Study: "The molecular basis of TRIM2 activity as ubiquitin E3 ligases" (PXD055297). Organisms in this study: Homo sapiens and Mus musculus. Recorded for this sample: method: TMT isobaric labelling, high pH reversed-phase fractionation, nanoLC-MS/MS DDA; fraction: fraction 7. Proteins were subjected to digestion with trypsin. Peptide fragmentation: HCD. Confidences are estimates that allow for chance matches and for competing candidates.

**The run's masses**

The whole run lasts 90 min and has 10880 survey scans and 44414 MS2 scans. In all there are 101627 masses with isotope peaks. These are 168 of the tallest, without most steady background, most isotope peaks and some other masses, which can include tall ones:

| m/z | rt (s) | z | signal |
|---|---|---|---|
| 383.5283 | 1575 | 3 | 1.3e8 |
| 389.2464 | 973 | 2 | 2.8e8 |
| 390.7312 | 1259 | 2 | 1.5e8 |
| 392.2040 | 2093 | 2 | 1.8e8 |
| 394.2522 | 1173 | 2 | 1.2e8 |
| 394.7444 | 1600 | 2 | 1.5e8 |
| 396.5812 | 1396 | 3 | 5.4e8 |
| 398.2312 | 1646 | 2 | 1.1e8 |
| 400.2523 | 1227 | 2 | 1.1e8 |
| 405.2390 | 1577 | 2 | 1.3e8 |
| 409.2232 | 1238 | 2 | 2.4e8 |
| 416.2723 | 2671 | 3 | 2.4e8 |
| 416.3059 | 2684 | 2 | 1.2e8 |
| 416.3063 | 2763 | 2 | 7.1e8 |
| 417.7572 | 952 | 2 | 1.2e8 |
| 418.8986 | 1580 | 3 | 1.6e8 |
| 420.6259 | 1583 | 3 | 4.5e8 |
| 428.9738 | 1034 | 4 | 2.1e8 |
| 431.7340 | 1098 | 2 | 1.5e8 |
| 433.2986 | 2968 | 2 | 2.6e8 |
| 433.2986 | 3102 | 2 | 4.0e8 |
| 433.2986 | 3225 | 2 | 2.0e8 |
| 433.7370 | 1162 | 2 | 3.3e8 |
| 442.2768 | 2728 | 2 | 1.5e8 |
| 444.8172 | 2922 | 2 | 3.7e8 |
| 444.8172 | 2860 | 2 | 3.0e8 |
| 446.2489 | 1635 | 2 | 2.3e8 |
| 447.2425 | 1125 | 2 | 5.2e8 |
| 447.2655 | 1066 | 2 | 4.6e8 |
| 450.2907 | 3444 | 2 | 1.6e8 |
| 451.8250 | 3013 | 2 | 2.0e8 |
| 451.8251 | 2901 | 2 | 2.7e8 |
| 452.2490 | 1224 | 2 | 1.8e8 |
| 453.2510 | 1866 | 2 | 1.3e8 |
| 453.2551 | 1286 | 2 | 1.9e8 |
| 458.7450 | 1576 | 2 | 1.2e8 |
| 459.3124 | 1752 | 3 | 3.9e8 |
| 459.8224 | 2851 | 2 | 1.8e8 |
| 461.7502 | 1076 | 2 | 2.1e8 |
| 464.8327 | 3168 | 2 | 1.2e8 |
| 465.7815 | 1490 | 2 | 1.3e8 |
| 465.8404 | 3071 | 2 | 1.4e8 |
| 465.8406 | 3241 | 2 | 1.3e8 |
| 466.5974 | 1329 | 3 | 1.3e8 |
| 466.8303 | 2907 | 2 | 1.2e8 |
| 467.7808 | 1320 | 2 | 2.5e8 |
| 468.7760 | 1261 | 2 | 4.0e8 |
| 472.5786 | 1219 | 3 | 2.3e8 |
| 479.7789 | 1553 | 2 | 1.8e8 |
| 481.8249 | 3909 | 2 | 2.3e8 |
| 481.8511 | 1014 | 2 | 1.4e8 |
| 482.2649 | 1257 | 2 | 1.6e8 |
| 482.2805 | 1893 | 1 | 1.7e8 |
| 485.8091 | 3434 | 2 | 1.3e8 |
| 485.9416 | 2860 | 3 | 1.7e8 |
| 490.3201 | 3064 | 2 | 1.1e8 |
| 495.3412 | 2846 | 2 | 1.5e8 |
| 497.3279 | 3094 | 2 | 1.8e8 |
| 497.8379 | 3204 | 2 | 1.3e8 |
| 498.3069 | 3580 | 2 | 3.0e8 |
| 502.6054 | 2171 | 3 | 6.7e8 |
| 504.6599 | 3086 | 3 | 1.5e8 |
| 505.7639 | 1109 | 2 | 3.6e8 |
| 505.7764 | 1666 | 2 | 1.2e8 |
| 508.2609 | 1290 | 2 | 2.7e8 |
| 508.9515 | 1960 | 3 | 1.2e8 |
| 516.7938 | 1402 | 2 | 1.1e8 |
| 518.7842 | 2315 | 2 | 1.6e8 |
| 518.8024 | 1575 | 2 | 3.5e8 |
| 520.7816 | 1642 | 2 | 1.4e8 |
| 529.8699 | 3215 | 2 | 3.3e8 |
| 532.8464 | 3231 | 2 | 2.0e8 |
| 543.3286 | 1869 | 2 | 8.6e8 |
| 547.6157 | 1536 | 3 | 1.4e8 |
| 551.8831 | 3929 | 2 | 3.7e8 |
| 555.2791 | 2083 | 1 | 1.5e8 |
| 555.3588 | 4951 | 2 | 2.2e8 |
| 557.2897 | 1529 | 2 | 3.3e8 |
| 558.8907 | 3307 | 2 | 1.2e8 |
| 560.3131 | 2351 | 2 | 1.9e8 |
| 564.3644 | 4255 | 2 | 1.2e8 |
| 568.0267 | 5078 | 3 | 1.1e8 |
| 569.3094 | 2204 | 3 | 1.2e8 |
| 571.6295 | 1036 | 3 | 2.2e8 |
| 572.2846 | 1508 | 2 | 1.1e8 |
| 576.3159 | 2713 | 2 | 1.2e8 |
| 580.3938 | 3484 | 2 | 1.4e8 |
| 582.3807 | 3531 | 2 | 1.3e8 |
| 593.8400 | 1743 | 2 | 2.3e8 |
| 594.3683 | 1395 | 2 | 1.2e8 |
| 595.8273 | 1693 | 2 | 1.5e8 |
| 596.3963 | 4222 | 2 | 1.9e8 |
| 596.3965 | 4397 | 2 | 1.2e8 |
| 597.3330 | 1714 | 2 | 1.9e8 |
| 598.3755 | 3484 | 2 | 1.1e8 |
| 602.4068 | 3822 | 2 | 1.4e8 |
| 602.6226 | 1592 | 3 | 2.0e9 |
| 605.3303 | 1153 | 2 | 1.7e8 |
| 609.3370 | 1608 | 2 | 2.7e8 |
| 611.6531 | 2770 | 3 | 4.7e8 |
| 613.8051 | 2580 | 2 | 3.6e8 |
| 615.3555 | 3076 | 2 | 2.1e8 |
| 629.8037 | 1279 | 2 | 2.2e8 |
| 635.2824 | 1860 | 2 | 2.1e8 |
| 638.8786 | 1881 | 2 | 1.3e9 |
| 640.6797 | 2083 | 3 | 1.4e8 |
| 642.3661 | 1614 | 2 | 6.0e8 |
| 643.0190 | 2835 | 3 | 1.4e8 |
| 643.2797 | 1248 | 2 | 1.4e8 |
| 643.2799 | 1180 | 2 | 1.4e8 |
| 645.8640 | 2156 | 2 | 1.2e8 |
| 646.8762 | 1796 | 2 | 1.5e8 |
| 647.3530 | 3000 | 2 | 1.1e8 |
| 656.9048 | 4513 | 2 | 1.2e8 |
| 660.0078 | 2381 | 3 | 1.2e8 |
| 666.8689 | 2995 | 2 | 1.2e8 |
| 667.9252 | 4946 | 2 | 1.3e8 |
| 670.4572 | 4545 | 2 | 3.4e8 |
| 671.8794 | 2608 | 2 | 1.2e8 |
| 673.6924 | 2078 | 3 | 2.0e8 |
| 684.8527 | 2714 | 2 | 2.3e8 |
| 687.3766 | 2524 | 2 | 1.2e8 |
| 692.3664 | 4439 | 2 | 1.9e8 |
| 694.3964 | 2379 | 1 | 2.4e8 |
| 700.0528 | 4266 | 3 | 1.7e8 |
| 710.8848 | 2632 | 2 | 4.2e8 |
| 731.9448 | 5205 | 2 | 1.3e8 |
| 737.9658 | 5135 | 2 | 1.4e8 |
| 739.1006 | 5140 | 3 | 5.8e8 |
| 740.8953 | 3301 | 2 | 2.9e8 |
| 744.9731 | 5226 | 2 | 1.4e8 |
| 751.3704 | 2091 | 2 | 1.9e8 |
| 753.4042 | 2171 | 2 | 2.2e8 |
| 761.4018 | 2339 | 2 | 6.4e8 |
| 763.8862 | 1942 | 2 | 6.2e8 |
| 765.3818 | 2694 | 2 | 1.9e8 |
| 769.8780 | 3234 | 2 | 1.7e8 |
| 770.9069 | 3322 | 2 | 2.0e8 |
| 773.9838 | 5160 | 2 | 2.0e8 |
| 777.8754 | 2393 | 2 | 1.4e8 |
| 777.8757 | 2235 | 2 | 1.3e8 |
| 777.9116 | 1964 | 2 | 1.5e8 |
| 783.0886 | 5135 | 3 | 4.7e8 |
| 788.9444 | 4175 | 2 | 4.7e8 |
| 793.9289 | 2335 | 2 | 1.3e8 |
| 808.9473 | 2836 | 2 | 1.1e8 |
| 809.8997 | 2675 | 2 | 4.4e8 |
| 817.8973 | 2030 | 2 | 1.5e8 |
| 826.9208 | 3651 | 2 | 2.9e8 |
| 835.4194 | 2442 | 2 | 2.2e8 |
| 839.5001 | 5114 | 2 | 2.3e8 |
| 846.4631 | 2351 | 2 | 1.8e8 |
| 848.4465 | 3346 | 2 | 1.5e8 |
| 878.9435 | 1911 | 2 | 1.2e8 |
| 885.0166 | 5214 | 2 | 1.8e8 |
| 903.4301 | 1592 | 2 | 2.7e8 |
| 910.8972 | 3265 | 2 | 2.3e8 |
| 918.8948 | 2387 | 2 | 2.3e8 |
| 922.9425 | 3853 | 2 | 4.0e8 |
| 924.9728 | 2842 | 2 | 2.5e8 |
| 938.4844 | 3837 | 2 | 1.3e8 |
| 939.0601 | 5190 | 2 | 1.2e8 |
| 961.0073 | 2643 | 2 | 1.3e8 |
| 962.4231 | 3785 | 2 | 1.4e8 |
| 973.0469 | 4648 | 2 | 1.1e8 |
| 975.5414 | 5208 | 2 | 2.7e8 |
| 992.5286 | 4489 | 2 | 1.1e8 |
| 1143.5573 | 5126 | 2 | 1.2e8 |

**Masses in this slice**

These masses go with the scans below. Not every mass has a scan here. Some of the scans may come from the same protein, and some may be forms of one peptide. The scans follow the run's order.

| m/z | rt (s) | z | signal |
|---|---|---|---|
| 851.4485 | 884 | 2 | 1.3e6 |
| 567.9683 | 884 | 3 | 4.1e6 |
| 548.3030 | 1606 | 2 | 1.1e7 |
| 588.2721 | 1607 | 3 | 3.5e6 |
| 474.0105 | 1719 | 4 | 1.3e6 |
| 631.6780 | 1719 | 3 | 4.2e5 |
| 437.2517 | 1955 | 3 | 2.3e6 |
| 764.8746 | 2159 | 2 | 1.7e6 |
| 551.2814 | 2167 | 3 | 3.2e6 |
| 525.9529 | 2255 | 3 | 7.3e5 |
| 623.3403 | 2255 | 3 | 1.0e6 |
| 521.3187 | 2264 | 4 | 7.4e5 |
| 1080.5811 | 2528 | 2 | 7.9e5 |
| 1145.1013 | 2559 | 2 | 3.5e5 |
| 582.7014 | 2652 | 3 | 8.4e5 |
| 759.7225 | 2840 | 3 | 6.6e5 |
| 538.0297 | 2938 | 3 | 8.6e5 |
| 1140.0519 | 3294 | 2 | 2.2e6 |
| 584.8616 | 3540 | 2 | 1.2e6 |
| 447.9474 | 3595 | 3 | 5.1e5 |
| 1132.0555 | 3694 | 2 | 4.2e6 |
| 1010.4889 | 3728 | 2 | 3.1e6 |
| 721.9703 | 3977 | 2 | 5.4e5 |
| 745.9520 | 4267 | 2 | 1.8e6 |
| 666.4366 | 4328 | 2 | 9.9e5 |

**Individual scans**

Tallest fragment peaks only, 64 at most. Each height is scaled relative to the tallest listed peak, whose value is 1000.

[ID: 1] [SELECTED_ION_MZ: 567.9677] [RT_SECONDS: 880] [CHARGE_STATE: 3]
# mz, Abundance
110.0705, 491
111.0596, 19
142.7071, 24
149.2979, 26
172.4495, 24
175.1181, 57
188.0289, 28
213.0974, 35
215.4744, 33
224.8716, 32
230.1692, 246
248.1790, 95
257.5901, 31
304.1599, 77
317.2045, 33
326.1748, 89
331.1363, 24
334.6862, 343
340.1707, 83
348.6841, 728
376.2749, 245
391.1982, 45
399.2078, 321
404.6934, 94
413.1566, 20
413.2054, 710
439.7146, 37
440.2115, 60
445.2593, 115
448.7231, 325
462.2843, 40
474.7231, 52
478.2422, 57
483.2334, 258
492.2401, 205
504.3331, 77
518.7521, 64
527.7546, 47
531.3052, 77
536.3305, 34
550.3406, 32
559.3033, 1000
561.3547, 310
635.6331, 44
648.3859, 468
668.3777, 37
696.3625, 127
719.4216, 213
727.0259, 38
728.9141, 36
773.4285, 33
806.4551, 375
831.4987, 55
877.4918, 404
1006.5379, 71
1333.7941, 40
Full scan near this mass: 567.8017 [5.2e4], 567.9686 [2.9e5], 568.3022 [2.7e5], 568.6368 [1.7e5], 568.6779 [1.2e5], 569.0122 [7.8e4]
Interpreted peaks:
- immonium H, 110.0705
- tag ion, 230.1692
- b1, 317.2045
- b5-NH3 2+, 340.1707
- b5 2+, 348.6841
- y1, 376.2749
- b6-NH3 2+, 404.6934
- b6 2+, 413.2054
- b7-H2O 2+, 439.7146
- b7-NH3 2+, 440.2115
- b3, 445.2593
- b7 2+, 448.7231
- b8-H2O 2+, 483.2334
- b8 2+, 492.2401
- y2, 504.3331
- b9-H2O 2+, 518.7521
- b9 2+, 527.7546
- a4, 531.3052
- b4, 559.3033
- y3, 561.3547
- y4, 648.3859
- b5, 696.3625
- y5, 719.4216
- y6, 806.4551
- y7, 877.4918
- y8, 1006.5379
Possible sequences:
- (tmt)-SGANHEASASGQK(tmt)	very high

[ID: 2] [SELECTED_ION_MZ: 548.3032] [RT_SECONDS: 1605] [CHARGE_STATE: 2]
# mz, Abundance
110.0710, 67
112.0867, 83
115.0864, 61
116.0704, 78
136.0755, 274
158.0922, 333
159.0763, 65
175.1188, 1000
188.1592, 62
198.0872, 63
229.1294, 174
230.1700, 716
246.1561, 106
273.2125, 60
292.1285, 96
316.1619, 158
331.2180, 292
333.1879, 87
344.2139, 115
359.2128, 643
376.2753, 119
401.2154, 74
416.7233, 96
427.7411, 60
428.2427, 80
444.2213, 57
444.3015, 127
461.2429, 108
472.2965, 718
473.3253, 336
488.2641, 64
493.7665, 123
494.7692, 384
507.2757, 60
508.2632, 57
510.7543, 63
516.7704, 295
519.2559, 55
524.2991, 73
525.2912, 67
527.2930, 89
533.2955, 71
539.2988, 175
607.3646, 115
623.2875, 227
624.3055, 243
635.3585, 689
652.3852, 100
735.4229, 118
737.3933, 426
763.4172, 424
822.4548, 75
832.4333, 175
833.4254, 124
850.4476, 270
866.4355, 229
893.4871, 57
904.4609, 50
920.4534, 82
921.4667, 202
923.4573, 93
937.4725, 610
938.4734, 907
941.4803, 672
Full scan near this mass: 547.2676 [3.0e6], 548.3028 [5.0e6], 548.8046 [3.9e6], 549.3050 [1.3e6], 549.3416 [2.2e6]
Interpreted peaks:
- immonium R-NH3, 112.0867
- immonium Y, 136.0755
- y1-NH3, 158.0922
- int(SA), 159.0763
- y1, 175.1188
- y2-NH3, 229.1294
- tag ion, 230.1700
- y2, 246.1561
- int(YQ), 292.1285
- y3-NH3, 316.1619
- a1, 331.2180
- y3, 333.1879
- b1, 359.2128
- y4-NH3, 444.2213
- a2, 444.3015
- y4, 461.2429
- b2, 472.2965
- p-H2O 2+, 539.2988
- a3, 607.3646
- y5, 624.3055
- b3, 635.3585
- a4, 735.4229
- y6, 737.3933
- b4, 763.4172
- a5, 822.4548
- b5-H2O, 832.4333
- b5-NH3, 833.4254
- b5, 850.4476
- b6-NH3, 904.4609
Possible sequences:
- (tmt)-ELYQSAR	very high

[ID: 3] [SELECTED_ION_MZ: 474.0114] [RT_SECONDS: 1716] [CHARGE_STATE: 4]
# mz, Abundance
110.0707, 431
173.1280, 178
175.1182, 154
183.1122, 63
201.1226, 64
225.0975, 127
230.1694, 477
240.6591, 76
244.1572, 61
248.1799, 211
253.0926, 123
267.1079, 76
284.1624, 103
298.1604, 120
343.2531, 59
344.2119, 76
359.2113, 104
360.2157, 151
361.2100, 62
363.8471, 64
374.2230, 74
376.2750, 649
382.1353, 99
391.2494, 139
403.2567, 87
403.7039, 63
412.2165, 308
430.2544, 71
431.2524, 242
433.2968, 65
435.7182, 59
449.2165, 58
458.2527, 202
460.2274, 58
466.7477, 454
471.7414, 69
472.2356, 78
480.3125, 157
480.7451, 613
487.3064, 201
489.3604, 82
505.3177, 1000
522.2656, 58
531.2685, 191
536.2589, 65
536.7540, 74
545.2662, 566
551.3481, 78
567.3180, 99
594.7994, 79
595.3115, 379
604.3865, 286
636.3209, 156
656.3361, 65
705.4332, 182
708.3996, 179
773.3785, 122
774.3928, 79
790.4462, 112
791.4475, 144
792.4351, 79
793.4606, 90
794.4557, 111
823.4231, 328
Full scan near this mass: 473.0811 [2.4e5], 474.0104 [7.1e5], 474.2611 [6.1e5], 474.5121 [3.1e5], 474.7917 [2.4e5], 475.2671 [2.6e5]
Interpreted peaks:
- immonium H, 110.0707
- int(VT-CO), 173.1280
- int(VT-H2O), 183.1122
- int(VT), 201.1226
- int(DH-CO), 225.0975
- tag ion, 230.1694
- y2-H2O 2+, 244.1572
- int(DH), 253.0926
- int(HE), 267.1079
- b3 2+, 298.1604
- b1, 344.2119
- b7 3+, 363.8471
- y1, 376.2750
- int(DHE), 382.1353
- b5-NH3 2+, 403.7039
- b5 2+, 412.2165
- b2, 458.2527
- b6-H2O 2+, 471.7414
- b6-NH3 2+, 472.2356
- b6 2+, 480.7451
- y2-H2O, 487.3064
- y2, 505.3177
- b7-H2O 2+, 536.2589
- b7-NH3 2+, 536.7540
- b7 2+, 545.2662
- a3, 567.3180
- b8 2+, 594.7994
- b3, 595.3115
- y3, 604.3865
- b9-H2O 2+, 636.3209
- y4, 705.4332
- b4, 708.3996
- b5, 823.4231
Possible sequences:
- (tmt)-NNHIDHEVTVEK(tmt)	very high

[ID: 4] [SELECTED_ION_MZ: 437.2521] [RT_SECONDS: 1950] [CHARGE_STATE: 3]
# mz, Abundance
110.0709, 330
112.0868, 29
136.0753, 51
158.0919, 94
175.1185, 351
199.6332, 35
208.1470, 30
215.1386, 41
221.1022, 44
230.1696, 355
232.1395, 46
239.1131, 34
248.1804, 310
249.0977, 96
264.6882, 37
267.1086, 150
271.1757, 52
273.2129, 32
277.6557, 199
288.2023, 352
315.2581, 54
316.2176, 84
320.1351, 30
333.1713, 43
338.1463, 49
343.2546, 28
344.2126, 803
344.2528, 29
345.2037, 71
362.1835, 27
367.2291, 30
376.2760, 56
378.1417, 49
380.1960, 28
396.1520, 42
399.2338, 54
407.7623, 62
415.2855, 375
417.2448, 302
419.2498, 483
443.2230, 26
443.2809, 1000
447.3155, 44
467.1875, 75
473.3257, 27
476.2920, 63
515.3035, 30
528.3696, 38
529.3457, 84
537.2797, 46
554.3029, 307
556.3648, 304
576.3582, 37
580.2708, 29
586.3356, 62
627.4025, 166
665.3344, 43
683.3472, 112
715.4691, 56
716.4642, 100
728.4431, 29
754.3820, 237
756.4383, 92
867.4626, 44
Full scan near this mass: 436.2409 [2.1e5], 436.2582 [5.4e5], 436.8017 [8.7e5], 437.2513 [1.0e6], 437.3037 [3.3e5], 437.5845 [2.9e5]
Interpreted peaks:
- immonium H, 110.0709
- immonium R-NH3, 112.0868
- y1-NH3, 158.0919
- y1, 175.1185
- tag ion, 230.1696
- int(EH-CO), 239.1131
- int(EH-H2O), 249.0977
- int(EH), 267.1086
- y2-NH3, 271.1757
- y4 2+, 277.6557
- y2, 288.2023
- a1, 316.2176
- int(AEH-H2O), 320.1351
- y5-H2O 2+, 333.1713
- int(AEH), 338.1463
- b1, 344.2126
- int(EHE-H2O), 378.1417
- int(EHE), 396.1520
- y3-H2O, 399.2338
- a2, 415.2855
- y3, 417.2448
- b2, 443.2809
- int(AEHE), 467.1875
- a3, 528.3696
- y4-NH3, 537.2797
- y4, 554.3029
- b3, 556.3648
- b4, 627.4025
- y5-H2O, 665.3344
- y5, 683.3472
- y6, 754.3820
- b5, 756.4383
- y7, 867.4626
Possible sequences:
- (tmt)-NVIAEHEIR	very high

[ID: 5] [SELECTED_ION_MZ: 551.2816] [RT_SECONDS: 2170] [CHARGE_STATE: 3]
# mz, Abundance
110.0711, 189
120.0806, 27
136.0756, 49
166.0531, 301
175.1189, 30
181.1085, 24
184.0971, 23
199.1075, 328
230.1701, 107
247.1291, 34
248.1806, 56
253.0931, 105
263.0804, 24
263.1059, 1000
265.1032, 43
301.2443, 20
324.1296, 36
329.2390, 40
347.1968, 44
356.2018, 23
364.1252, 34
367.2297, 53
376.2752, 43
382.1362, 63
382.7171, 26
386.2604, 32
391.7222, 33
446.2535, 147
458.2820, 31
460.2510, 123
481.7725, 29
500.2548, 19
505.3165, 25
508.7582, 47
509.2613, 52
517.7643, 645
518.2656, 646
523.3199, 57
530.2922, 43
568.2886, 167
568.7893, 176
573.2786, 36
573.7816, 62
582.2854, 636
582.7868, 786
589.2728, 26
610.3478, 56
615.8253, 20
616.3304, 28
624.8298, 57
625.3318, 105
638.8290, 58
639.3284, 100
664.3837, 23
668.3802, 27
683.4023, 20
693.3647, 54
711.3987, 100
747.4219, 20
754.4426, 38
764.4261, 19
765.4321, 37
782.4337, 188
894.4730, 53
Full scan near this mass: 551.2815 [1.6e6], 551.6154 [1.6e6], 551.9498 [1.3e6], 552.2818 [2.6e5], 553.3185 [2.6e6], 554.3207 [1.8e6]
Interpreted peaks:
- immonium H, 110.0711
- y1, 166.0531
- y2-CH4SO, 199.1075
- tag ion, 230.1701
- int(HD), 253.0931
- y2, 263.1059
- a1, 301.2443
- int(AHD), 324.1296
- b1, 329.2390
- b5-H2O 2+, 347.1968
- b5 2+, 356.2018
- int(HDE-H2O), 364.1252
- int(HDE), 382.1362
- b6-H2O 2+, 382.7171
- b2, 386.2604
- b6 2+, 391.7222
- b7 2+, 460.2510
- b8-H2O 2+, 508.7582
- b8-H2O 2+ M+1, 509.2613
- b8 2+, 517.7643
- b8 2+ M+1, 518.2656
- b3, 523.3199
- b9-H2O 2+, 573.2786
- b9 2+, 582.2854
- b9 2+ M+1, 582.7868
- b4, 610.3478
- b10 2+, 638.8290
- a5, 683.4023
- b5, 711.3987
- a6, 754.4426
- b6-H2O, 764.4261
- b6, 782.4337
Possible sequences:
- (tmt)-VGHSTAHDEIIPM(ox)	very high

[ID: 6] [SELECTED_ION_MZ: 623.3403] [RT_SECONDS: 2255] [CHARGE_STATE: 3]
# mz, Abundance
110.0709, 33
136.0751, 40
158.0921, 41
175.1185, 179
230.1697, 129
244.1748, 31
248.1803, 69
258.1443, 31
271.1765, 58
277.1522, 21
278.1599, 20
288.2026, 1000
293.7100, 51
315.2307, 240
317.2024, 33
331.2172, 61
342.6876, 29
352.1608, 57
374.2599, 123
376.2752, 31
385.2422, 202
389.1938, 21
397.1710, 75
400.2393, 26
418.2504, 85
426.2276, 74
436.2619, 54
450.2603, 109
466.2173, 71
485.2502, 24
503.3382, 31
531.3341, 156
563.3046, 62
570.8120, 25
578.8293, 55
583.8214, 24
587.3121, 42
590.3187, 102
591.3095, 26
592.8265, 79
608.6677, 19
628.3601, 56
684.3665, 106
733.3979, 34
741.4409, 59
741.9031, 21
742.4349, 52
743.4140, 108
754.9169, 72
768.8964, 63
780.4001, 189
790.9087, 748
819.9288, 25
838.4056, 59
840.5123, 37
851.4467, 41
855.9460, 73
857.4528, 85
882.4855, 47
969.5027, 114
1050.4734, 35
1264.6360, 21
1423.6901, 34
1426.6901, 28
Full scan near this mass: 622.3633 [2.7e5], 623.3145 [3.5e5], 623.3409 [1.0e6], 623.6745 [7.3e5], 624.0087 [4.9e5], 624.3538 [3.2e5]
Interpreted peaks:
- y1-NH3, 158.0921
- y1, 175.1185
- tag ion, 230.1697
- y2-NH3, 271.1765
- y2, 288.2026
- b1, 317.2024
- y6 2+, 342.6876
- int(PPSD), 397.1710
- b2-H2O, 400.2393
- b2, 418.2504
- b6 2+, 450.2603
- y9 2+, 485.2502
- a3, 503.3382
- b3, 531.3341
- y10 2+, 563.3046
- b9-H2O 2+, 583.8214
- y5, 587.3121
- b9 2+, 592.8265
- y6, 684.3665
- b12 2+, 733.3979
- b5, 743.4140
- b13 2+, 790.9087
- b6-NH3, 882.4855
- y9, 969.5027
Possible sequences:
- (tmt)-STLPDRPSTPPSDLR	very high

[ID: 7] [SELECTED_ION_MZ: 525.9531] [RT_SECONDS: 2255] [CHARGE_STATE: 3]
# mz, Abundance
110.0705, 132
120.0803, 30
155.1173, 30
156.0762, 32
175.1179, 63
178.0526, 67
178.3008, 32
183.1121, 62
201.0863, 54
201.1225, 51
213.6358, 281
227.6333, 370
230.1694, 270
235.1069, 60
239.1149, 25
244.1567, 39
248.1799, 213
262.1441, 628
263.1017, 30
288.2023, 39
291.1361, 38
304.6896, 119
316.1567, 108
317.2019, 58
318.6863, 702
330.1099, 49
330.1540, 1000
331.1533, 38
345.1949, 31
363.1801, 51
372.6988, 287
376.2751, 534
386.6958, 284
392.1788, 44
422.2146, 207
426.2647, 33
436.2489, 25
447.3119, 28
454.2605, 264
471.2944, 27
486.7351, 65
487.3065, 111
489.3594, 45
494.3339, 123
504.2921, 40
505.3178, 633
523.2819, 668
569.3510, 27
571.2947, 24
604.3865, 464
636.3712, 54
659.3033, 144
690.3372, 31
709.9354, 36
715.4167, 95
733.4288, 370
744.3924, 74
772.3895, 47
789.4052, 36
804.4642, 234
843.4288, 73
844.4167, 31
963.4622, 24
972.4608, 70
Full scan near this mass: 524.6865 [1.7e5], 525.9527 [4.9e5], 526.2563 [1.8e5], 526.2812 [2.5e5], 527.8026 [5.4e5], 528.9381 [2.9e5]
Interpreted peaks:
- tag ion, 230.1694
- b2-H2O, 239.1149
- y2-H2O 2+, 244.1567
- a3, 316.1567
- y1, 376.2751
- y2-H2O, 487.3065
- y2, 505.3178
- y3, 604.3865
- b6, 659.3033
- y4-H2O, 715.4167
- y4, 733.4288
- a7, 744.3924
- b7, 772.3895
- y5, 804.4642
- b8, 843.4288
- b9, 972.4608
Possible sequences:
- QQSVESLAEVEK(tmt)	very low
- QQSVESLAEEVK(tmt)	very low

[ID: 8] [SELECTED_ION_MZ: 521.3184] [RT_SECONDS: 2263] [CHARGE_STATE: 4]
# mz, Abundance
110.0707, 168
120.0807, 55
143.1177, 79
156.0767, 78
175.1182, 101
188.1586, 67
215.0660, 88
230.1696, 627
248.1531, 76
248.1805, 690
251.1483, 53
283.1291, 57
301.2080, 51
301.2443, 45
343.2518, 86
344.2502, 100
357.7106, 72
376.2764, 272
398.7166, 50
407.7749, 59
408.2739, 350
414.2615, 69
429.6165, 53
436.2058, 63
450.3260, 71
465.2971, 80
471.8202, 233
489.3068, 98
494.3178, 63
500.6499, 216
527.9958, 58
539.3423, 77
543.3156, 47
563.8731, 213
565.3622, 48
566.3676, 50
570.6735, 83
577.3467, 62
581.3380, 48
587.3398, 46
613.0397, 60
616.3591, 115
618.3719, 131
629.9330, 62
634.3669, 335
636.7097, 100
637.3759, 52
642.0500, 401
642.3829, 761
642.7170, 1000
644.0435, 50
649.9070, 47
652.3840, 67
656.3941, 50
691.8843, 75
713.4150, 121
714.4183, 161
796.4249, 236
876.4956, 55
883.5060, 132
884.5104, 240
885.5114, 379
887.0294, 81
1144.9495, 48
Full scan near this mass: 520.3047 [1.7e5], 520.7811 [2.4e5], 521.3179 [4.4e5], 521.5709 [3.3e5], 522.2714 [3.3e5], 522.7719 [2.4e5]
Interpreted peaks:
- tag ion, 230.1696
- b1, 343.2518
- y1, 376.2764
- y4 2+, 398.7166
- b3 2+, 408.2739
- b5 3+, 429.6165
- b4 2+, 465.2971
- y2, 539.3423
- y5 2+, 577.3467
- y6 2+, 634.3669
- y7 2+, 691.8843
- y4, 796.4249
Possible sequences:
- (tmt)-LK(tmt)DNK(tmt)PC(cam)YK(tmt)	very high

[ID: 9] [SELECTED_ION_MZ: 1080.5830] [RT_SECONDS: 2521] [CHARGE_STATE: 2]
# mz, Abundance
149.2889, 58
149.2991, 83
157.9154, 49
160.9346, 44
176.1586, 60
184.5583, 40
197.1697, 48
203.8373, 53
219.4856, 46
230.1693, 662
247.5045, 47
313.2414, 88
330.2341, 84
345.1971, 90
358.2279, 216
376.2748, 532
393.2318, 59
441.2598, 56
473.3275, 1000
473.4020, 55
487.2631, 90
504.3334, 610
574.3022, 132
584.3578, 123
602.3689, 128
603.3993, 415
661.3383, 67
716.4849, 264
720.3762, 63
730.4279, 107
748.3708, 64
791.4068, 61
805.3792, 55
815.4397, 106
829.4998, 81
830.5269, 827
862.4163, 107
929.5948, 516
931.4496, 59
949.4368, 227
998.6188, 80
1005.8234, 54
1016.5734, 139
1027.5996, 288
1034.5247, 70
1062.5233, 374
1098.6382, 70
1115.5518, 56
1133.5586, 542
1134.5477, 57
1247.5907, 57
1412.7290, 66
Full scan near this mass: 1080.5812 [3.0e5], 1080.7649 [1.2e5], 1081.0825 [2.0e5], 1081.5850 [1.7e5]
Interpreted peaks:
- tag ion, 230.1693
- a1, 330.2341
- b1, 358.2279
- y1, 376.2748
- y2, 473.3275
- b2, 487.2631
- b3, 574.3022
- y3-H2O, 584.3578
- y3, 602.3689
- b4, 661.3383
- y4, 730.4279
- b5, 748.3708
- b6, 805.3792
- y5, 829.4998
- b7, 862.4163
- b8-H2O, 931.4496
- b8, 949.4368
- y7, 1027.5996
- a9, 1034.5247
- b9, 1062.5233
- y8, 1098.6382
- b10-H2O, 1115.5518
- b10, 1133.5586
- b13-H2O, 1412.7290
Possible sequences:
- (tmt)-QESSSGGSLAPTVQEPK(tmt)	very high

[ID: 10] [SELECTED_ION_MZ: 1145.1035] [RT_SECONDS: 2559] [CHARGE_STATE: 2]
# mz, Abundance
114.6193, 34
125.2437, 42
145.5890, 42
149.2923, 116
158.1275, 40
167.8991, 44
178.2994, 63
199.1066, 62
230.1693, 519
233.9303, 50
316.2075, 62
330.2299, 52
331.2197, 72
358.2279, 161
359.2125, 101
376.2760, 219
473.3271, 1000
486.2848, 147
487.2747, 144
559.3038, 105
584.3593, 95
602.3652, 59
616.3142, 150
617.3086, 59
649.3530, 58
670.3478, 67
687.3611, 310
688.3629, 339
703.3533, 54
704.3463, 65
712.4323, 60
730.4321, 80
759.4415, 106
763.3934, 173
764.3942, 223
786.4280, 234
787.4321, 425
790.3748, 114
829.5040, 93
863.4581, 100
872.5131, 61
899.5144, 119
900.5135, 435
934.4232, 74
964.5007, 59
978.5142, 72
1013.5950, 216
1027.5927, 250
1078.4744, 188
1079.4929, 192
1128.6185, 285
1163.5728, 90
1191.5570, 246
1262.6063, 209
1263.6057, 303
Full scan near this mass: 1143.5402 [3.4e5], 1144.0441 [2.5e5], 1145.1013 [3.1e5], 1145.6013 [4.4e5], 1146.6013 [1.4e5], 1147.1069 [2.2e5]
Against scan 9, this peptide measures about 129.04 Da heavier. Recurring here: that scan's y1, y2, y3, y4, y5 and y7. Shifted by that mass: that scan's b1 to 487.2747 (b2 here), b2 to 616.3142 (b3 here), b3 to 703.3533 (b4 here), b4 to 790.3748 (b5 here), b6 to 934.4232 (b7 here).
Interpreted peaks:
- tag ion, 230.1693
- a1, 331.2197
- b1, 359.2125
- y1, 376.2760
- y2, 473.3271
- b2, 487.2747
- y3-H2O, 584.3593
- y3, 602.3652
- b3, 616.3142
- b4, 703.3533
- y4-H2O, 712.4323
- y4, 730.4321
- b5, 790.3748
- y5, 829.5040
- b7, 934.4232
- y7, 1027.5927
- b9, 1078.4744
- a10, 1163.5728
- b10, 1191.5570
- b11, 1262.6063
- b11 M+1, 1263.6057
Possible sequences:
- (tmt)-EQESSSGGSLAPTVQEPK(tmt)	very high

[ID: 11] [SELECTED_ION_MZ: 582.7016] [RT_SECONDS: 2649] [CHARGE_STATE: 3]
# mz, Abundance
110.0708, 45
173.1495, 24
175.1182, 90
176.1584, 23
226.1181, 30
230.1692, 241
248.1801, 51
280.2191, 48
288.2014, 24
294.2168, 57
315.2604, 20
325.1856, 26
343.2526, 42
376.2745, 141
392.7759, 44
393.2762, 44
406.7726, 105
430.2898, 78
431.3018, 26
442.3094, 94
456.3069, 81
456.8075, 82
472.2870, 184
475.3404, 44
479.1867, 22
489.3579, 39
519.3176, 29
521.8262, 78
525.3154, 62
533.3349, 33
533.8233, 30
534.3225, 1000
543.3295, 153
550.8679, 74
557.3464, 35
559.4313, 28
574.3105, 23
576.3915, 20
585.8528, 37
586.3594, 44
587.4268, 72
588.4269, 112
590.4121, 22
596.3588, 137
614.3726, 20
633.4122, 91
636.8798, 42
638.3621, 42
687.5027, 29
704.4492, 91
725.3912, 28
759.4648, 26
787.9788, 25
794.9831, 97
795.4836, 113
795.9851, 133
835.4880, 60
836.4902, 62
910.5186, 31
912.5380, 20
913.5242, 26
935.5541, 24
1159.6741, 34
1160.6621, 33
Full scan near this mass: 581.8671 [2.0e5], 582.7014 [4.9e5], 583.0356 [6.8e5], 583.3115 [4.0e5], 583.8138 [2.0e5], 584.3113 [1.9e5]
Interpreted peaks:
- tag ion, 230.1692
- b1 2+, 294.2168
- int(PQV), 325.1856
- y1, 376.2745
- b3 2+, 406.7726
- b4 2+, 456.3069
- b4 2+ M+1, 456.8075
- y2, 475.3404
- b5 2+, 521.8262
- b6 2+, 557.3464
- a1, 559.4313
- y3, 576.3915
- b7 2+, 585.8528
- b7 2+ M+1, 586.3594
- b1, 587.4268
- y4, 633.4122
- y5, 704.4492
- y6, 835.4880
- y6 M+1, 836.4902
- y9, 1159.6741
Possible sequences:
- (tmt)-K(tmt)PQVMAGTVK(tmt)	very high

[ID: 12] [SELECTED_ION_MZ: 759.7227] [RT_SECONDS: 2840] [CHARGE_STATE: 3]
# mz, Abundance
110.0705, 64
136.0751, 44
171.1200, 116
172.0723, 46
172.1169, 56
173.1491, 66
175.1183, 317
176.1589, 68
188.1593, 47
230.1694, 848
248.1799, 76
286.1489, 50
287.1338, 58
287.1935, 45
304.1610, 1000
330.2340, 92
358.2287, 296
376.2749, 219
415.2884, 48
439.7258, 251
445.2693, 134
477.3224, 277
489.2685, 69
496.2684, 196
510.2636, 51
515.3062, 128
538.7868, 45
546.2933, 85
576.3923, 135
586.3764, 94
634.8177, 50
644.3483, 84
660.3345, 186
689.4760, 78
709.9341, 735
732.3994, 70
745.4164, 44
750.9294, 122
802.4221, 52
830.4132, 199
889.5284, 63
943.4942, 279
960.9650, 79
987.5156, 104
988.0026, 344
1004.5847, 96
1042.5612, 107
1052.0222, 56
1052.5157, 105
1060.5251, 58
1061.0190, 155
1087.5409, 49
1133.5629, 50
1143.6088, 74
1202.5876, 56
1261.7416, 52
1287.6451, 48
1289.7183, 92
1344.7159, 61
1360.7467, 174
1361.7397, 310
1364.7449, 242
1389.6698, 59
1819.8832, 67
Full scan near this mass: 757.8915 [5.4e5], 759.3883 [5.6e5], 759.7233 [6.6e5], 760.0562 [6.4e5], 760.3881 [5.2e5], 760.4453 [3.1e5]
Interpreted peaks:
- y1, 175.1183
- tag ion, 230.1694
- y2-H2O, 286.1489
- y2-NH3, 287.1338
- y2, 304.1610
- a1, 330.2340
- b1, 358.2287
- y5 2+, 445.2693
- b2, 489.2685
- b3, 546.2933
- int(DK(tmt)L), 586.3764
- b4, 660.3345
- y5, 889.5284
- b14 2+, 987.5156
- b15 2+, 1052.0222
- b15 2+ M+1, 1052.5157
Possible sequences:
- (tmt)-QMGNLNGEEADK(tmt)LDER	high

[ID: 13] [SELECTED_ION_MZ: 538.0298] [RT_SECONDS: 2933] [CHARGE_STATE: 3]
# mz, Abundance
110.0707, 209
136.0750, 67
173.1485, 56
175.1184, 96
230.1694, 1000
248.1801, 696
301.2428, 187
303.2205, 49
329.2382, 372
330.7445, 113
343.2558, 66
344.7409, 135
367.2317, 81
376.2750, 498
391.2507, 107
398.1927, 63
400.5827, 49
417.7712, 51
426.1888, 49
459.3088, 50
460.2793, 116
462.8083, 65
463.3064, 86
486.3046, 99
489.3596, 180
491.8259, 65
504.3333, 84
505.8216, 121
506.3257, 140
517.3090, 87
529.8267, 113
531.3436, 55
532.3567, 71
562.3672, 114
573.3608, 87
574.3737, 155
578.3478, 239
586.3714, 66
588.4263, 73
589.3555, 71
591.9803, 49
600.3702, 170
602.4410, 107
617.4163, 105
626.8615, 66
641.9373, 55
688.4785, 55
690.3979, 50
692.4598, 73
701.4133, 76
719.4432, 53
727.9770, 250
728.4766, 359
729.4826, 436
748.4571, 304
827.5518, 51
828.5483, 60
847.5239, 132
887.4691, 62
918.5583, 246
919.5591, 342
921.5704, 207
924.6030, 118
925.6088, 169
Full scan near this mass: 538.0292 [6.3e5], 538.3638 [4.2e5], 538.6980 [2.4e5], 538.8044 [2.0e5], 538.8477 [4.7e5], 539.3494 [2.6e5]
Interpreted peaks:
- tag ion, 230.1694
- a1, 303.2205
- b2 2+, 344.7409
- y1, 376.2750
- y6 2+, 462.8083
- y2, 489.3596
- b5 2+, 505.8216
- b5 2+ M+1, 506.3257
- p-NH3 3+, 532.3567
- b6 2+, 562.3672
- y3, 602.4410
- b2, 688.4785
- y5, 827.5518
- y6, 924.6030
Possible sequences:
- (tmt)-TK(tmt)PPQLLK(tmt)	very high

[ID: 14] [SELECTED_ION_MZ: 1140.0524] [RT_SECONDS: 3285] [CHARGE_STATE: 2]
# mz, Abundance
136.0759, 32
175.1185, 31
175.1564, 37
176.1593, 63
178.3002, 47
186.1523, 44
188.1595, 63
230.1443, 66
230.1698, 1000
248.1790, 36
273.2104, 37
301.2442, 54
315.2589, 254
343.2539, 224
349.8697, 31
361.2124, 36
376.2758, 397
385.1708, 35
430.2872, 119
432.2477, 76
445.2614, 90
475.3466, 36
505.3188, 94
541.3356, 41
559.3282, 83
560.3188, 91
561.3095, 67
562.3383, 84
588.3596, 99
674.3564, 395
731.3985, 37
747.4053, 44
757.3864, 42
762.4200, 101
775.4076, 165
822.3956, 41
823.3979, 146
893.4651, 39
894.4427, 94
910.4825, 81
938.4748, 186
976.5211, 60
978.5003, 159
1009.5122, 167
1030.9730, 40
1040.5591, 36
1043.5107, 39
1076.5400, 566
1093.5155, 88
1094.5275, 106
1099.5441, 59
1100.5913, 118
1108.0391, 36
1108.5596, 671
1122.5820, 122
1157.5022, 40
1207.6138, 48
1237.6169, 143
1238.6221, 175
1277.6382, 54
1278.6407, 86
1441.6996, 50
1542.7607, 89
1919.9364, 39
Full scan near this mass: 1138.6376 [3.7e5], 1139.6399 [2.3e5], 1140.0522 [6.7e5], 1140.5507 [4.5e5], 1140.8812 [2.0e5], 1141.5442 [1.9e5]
Interpreted peaks:
- immonium Y, 136.0759
- tag ion, 230.1698
- a1, 315.2589
- b1, 343.2539
- y1, 376.2758
- b2, 430.2872
- y2, 505.3188
- b3, 559.3282
- y3-CH4SO, 588.3596
- b4, 674.3564
- a5, 747.4053
- b5-H2O, 757.3864
- y5-CH4SO, 762.4200
- b5, 775.4076
- b6, 938.4748
- y7-CH4SO, 978.5003
- b7, 1009.5122
- y8-CH4SO, 1093.5155
- y8-CH4SO M+1, 1094.5275
- b8, 1122.5820
- b9, 1237.6169
- b9 M+1, 1238.6221
- y10-CH4SO, 1277.6382
Possible sequences:
- (tmt)-ISEDTYALDSESSM(ox)EK(tmt)	very high

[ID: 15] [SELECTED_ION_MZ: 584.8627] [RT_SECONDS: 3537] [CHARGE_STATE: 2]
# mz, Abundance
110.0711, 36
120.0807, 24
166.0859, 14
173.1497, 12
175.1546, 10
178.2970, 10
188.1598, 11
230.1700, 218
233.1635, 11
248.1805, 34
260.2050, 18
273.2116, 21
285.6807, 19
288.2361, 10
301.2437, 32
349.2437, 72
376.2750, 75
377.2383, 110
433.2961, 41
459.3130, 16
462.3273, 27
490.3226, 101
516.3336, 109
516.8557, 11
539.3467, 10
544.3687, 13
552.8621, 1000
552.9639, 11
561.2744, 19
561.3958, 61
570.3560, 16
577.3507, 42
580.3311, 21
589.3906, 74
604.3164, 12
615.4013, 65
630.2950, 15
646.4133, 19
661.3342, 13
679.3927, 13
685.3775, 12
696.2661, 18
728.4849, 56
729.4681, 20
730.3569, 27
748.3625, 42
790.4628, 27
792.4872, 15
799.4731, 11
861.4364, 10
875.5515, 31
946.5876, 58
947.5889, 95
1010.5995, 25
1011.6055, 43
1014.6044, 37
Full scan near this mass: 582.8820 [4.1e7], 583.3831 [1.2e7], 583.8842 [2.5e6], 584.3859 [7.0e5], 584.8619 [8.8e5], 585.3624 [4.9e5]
Interpreted peaks:
- immonium H, 110.0711
- tag ion, 230.1700
- a1, 301.2437
- y1, 376.2750
- y2, 490.3226
- y3, 589.3906
- y4, 646.4133
Possible sequences:
- (tmt)-VHGGVNK(tmt)	high

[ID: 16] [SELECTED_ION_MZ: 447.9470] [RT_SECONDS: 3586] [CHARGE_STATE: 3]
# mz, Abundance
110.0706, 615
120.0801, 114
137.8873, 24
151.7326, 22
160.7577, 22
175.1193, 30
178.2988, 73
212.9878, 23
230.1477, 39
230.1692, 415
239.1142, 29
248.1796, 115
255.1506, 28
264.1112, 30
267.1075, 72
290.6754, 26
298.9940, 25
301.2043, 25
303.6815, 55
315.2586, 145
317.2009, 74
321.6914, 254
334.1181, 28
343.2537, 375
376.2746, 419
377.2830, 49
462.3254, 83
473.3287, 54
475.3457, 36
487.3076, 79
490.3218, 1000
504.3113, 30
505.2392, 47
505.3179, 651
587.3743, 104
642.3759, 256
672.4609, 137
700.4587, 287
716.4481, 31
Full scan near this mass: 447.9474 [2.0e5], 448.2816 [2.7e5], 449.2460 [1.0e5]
Interpreted peaks:
- immonium H, 110.0706
- immonium F, 120.0801
- tag ion, 230.1692
- int(HE-CO), 239.1142
- int(HE), 267.1075
- a1, 315.2586
- y3 2+, 321.6914
- b1, 343.2537
- y1, 376.2746
- a2, 462.3254
- y2-H2O, 487.3076
- b2, 490.3218
- y2, 505.3179
- b3, 587.3743
- y3, 642.3759
- a4, 672.4609
- b4, 700.4587
Possible sequences:
- (tmt)-LFPLHEK(tmt)	very high

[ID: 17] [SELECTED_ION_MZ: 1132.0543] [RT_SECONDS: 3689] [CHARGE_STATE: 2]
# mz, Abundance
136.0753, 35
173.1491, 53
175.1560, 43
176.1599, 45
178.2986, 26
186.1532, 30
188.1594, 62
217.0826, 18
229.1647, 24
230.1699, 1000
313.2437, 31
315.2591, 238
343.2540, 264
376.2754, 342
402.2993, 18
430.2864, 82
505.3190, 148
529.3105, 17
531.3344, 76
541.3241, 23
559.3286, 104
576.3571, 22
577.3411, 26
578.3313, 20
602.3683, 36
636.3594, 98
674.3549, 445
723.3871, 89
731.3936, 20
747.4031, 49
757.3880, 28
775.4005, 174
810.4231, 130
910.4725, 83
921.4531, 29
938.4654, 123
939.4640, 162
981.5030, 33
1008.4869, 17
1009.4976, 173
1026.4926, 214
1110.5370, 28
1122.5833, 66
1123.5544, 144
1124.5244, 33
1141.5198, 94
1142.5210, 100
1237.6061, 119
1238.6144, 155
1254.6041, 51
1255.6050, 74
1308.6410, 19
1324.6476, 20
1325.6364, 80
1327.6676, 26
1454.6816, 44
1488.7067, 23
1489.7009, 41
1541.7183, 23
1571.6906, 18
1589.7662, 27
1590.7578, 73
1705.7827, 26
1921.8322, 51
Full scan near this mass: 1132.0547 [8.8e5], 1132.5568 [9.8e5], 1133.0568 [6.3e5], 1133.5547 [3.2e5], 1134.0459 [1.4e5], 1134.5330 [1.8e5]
Compared with scan 14, the neutral mass is about 16.00 Da lighter. Recurring here: scan 14's b4, b5, b6, b7, b8, b9, y1 and y2.
Interpreted peaks:
- immonium Y, 136.0753
- int(SE), 217.0826
- tag ion, 230.1699
- a1, 315.2591
- b1, 343.2540
- y1, 376.2754
- b2, 430.2864
- y2, 505.3190
- a3, 531.3344
- b3-H2O, 541.3241
- b3, 559.3286
- y3, 636.3594
- b4, 674.3549
- y4, 723.3871
- a5, 747.4031
- b5-H2O, 757.3880
- b5, 775.4005
- y5, 810.4231
- a6, 910.4725
- y6-H2O, 921.4531
- b6, 938.4654
- y6, 939.4640
- a7, 981.5030
- y7-H2O, 1008.4869
- b7, 1009.4976
- y7, 1026.4926
- b8, 1122.5833
- p-NH3 2+, 1123.5544
- y8, 1141.5198
- y8 M+1, 1142.5210
- b9, 1237.6061
- b9 M+1, 1238.6144
- y9, 1254.6041
- y9 M+1, 1255.6050
- b10, 1324.6476
- y10, 1325.6364
- y11, 1488.7067
- y11 M+1, 1489.7009
- y12, 1589.7662
Possible sequences:
- (tmt)-ISEDTYALDSESSMEK(tmt)	very high

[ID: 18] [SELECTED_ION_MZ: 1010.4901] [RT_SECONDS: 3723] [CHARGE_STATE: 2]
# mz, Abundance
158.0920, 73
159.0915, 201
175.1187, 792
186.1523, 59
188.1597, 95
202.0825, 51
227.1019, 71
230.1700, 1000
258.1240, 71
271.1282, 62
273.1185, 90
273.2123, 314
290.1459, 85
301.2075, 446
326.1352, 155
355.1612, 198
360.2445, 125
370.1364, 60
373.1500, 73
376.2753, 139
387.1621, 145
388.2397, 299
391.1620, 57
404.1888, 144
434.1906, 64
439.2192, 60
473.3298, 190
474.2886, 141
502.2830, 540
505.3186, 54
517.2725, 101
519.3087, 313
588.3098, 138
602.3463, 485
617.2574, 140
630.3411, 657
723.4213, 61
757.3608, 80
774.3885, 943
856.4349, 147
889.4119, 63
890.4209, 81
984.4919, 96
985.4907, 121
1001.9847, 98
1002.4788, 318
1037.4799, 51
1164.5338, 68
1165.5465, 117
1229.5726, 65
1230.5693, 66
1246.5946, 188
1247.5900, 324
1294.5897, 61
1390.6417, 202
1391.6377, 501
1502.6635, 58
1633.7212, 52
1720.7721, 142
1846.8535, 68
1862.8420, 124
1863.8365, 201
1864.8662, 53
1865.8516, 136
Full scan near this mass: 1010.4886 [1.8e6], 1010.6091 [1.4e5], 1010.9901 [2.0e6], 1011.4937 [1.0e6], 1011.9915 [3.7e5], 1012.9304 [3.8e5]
Interpreted peaks:
- y1-NH3, 158.0920
- immonium W, 159.0915
- y1, 175.1187
- int(SN), 202.0825
- int(PE), 227.1019
- tag ion, 230.1700
- int(WA), 258.1240
- y2-NH3, 273.1185
- a1, 273.2123
- y2, 290.1459
- b1, 301.2075
- int(QPE), 355.1612
- a2, 360.2445
- int(DWA), 373.1500
- y3-NH3, 387.1621
- b2, 388.2397
- int(QFD), 391.1620
- y3, 404.1888
- a3, 474.2886
- b3, 502.2830
- y4, 517.2725
- y5, 588.3098
- a4, 602.3463
- int(PEQFD), 617.2574
- b4, 630.3411
- y6-NH3, 757.3608
- y6, 774.3885
- b6, 856.4349
- y7, 889.4119
- b7, 984.4919
- p-NH3 2+, 1001.9847
- y9, 1164.5338
- b9-NH3, 1229.5726
- b9-NH3 M+1, 1230.5693
- b9, 1246.5946
- y11, 1390.6417
Possible sequences:
- (tmt)-ASNQPEQFDWAINDR	very high

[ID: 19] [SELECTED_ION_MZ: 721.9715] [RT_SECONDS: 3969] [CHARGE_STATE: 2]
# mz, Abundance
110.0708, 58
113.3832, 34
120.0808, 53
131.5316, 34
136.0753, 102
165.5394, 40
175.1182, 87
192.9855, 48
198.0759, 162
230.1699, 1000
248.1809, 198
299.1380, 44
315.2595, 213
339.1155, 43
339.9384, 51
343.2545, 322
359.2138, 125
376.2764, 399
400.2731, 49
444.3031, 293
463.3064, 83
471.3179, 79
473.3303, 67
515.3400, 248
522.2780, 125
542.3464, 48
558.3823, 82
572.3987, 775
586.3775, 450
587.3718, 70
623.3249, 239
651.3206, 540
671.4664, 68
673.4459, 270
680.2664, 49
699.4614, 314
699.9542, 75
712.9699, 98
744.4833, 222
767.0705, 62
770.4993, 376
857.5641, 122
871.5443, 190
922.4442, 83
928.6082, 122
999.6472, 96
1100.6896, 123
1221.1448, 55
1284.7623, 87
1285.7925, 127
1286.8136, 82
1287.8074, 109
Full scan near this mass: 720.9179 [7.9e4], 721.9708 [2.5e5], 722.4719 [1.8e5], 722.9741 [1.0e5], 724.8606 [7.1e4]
Interpreted peaks:
- tag ion, 230.1699
- a1, 315.2595
- b1, 343.2545
- y1, 376.2764
- b2, 444.3031
- b3, 515.3400
- a4, 558.3823
- y3, 572.3987
- b4, 586.3775
- a5, 671.4664
- y4, 673.4459
- b5, 699.4614
- p-H2O 2+, 712.9699
- y5, 744.4833
- b6, 770.4993
- y6, 857.5641
- b7, 871.5443
- y7, 928.6082
- y8, 999.6472
- y9, 1100.6896
Possible sequences:
- (tmt)-LTAALATPVK(tmt)	very high

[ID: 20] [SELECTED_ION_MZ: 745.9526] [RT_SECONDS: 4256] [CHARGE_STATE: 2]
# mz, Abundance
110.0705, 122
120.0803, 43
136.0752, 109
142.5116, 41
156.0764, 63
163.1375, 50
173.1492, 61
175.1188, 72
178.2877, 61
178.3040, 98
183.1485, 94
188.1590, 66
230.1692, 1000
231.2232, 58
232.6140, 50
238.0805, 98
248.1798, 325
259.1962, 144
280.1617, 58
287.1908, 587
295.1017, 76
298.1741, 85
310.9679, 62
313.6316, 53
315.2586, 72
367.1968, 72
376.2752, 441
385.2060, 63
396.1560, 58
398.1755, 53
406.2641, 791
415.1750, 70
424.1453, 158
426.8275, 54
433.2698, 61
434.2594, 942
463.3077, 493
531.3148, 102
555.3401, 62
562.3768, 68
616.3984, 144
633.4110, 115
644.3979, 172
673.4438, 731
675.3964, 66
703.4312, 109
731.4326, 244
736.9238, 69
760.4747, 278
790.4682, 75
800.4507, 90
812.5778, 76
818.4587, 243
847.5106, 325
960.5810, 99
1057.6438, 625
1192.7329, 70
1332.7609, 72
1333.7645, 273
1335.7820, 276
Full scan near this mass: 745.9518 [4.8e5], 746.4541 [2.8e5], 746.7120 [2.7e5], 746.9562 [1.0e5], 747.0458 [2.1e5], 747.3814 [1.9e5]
Interpreted peaks:
- immonium F, 120.0803
- tag ion, 230.1692
- a1, 259.1962
- b1, 287.1908
- int(PLS), 298.1741
- y1, 376.2752
- int(PLSS), 385.2060
- a2, 406.2641
- b2, 434.2594
- y2, 463.3077
- b3, 531.3148
- a4, 616.3984
- b4, 644.3979
- y4, 673.4438
- a5, 703.4312
- b5, 731.4326
- y5, 760.4747
- a6, 790.4682
- b6-H2O, 800.4507
- b6, 818.4587
- y6, 847.5106
- y8, 1057.6438
Possible sequences:
- (tmt)-GFPLSSPISK(tmt)	very high

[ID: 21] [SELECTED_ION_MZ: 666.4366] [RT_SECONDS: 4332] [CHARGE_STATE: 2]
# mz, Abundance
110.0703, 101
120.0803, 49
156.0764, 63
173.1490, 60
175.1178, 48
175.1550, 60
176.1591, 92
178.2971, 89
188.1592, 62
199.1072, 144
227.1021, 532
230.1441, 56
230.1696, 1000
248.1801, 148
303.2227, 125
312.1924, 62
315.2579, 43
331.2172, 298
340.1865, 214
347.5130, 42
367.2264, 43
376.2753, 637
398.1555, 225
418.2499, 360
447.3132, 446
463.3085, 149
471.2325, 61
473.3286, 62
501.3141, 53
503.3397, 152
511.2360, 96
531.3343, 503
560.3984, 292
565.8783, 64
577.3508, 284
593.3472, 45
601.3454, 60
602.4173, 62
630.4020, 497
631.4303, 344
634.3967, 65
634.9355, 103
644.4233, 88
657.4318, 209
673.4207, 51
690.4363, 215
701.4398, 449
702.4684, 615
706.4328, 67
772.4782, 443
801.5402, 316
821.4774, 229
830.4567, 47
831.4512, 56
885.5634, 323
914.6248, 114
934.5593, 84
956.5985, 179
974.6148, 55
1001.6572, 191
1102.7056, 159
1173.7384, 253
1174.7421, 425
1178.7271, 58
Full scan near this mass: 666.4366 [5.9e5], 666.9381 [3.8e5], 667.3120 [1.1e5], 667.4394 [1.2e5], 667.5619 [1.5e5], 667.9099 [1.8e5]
Interpreted peaks:
- tag ion, 230.1696
- a1, 303.2227
- b1, 331.2172
- y1, 376.2753
- b2, 418.2499
- y2, 447.3132
- a3, 503.3397
- b3, 531.3343
- y3, 560.3984
- b4, 630.4020
- y4, 631.4303
- p-H2O 2+, 657.4318
- b5, 701.4398
- y5, 702.4684
- b6, 772.4782
- y6, 801.5402
- b7, 885.5634
- y7, 914.6248
- b8, 956.5985
- y8, 1001.6572
Possible sequences:
- (tmt)-TSLVAALAK(tmt)	very high

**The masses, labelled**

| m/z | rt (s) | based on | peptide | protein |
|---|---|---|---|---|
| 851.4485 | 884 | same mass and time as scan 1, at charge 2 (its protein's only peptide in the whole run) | (tmt)-SGANHEASASGQK(tmt) | Slc39a1 (rests on one peptide) |
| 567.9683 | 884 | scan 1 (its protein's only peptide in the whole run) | (tmt)-SGANHEASASGQK(tmt) | Slc39a1 (rests on one peptide) |
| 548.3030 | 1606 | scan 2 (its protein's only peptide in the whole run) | (tmt)-ELYQSAR | Sulf1 (rests on one peptide) |
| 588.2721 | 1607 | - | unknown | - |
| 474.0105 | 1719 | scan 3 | (tmt)-NNHIDHEVTVEK(tmt) | Mdn1 |
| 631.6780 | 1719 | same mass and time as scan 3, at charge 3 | (tmt)-NNHIDHEVTVEK(tmt) | Mdn1 |
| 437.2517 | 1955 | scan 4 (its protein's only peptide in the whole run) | (tmt)-NVIAEHEIR | Anks1a (rests on one peptide) |
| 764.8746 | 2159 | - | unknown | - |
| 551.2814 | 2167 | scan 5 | (tmt)-VGHSTAHDEIIPM(ox) | Mlec |
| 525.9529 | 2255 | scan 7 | QQSVESLAEVEK(tmt) (only a guess) | - |
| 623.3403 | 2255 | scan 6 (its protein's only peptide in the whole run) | (tmt)-STLPDRPSTPPSDLR | Igdcc4 (rests on one peptide) |
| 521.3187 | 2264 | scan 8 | (tmt)-LK(tmt)DNK(tmt)PC(cam)YK(tmt) | Pes1 |
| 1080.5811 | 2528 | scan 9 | (tmt)-QESSSGGSLAPTVQEPK(tmt) | Tmx3 |
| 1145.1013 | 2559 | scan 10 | (tmt)-EQESSSGGSLAPTVQEPK(tmt) | Tmx3 |
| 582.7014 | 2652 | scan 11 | (tmt)-K(tmt)PQVMAGTVK(tmt) | Pes1 |
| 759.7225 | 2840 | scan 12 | (tmt)-QMGNLNGEEADK(tmt)LDER | Mdn1 |
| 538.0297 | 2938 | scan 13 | (tmt)-TK(tmt)PPQLLK(tmt) | Mdn1 |
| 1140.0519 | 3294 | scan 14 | (tmt)-ISEDTYALDSESSM(ox)EK(tmt) | Pes1 |
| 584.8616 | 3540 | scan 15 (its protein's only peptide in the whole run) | (tmt)-VHGGVNK(tmt) | Tp73 (rests on one peptide) |
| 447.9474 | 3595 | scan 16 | (tmt)-LFPLHEK(tmt) | Mdn1 |
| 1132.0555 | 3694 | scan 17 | (tmt)-ISEDTYALDSESSMEK(tmt) | Pes1 |
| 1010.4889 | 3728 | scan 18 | (tmt)-ASNQPEQFDWAINDR | Atad3a |
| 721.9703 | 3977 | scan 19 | (tmt)-LTAALATPVK(tmt) | Mdn1 |
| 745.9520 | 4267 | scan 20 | (tmt)-GFPLSSPISK(tmt) | Mdn1 |
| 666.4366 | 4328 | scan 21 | (tmt)-TSLVAALAK(tmt) | Mdn1 |

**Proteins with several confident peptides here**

- Scans 3, 12, 13, 16, 19, 20 and 21: 7 peptides of Midasin (Mdn1, A2ANY6). These scans cover residues 349-356, 1755-1763, 1919-1930, 3568-3574, 3754-3763, 4197-4206 and 4757-4772 of its 5589 residues.
- Scans 8, 11, 14 and 17: 3 peptides of Pescadillo homolog (Pes1, Q9EQ61). These scans cover residues 107-115, 260-275 and 504-513 of its 584 residues.
- Scans 9 and 10: 2 peptides of Protein disulfide-isomerase TMX3 (Tmx3, Q8BXZ1). These scans cover residues 431-448 of its 456 residues.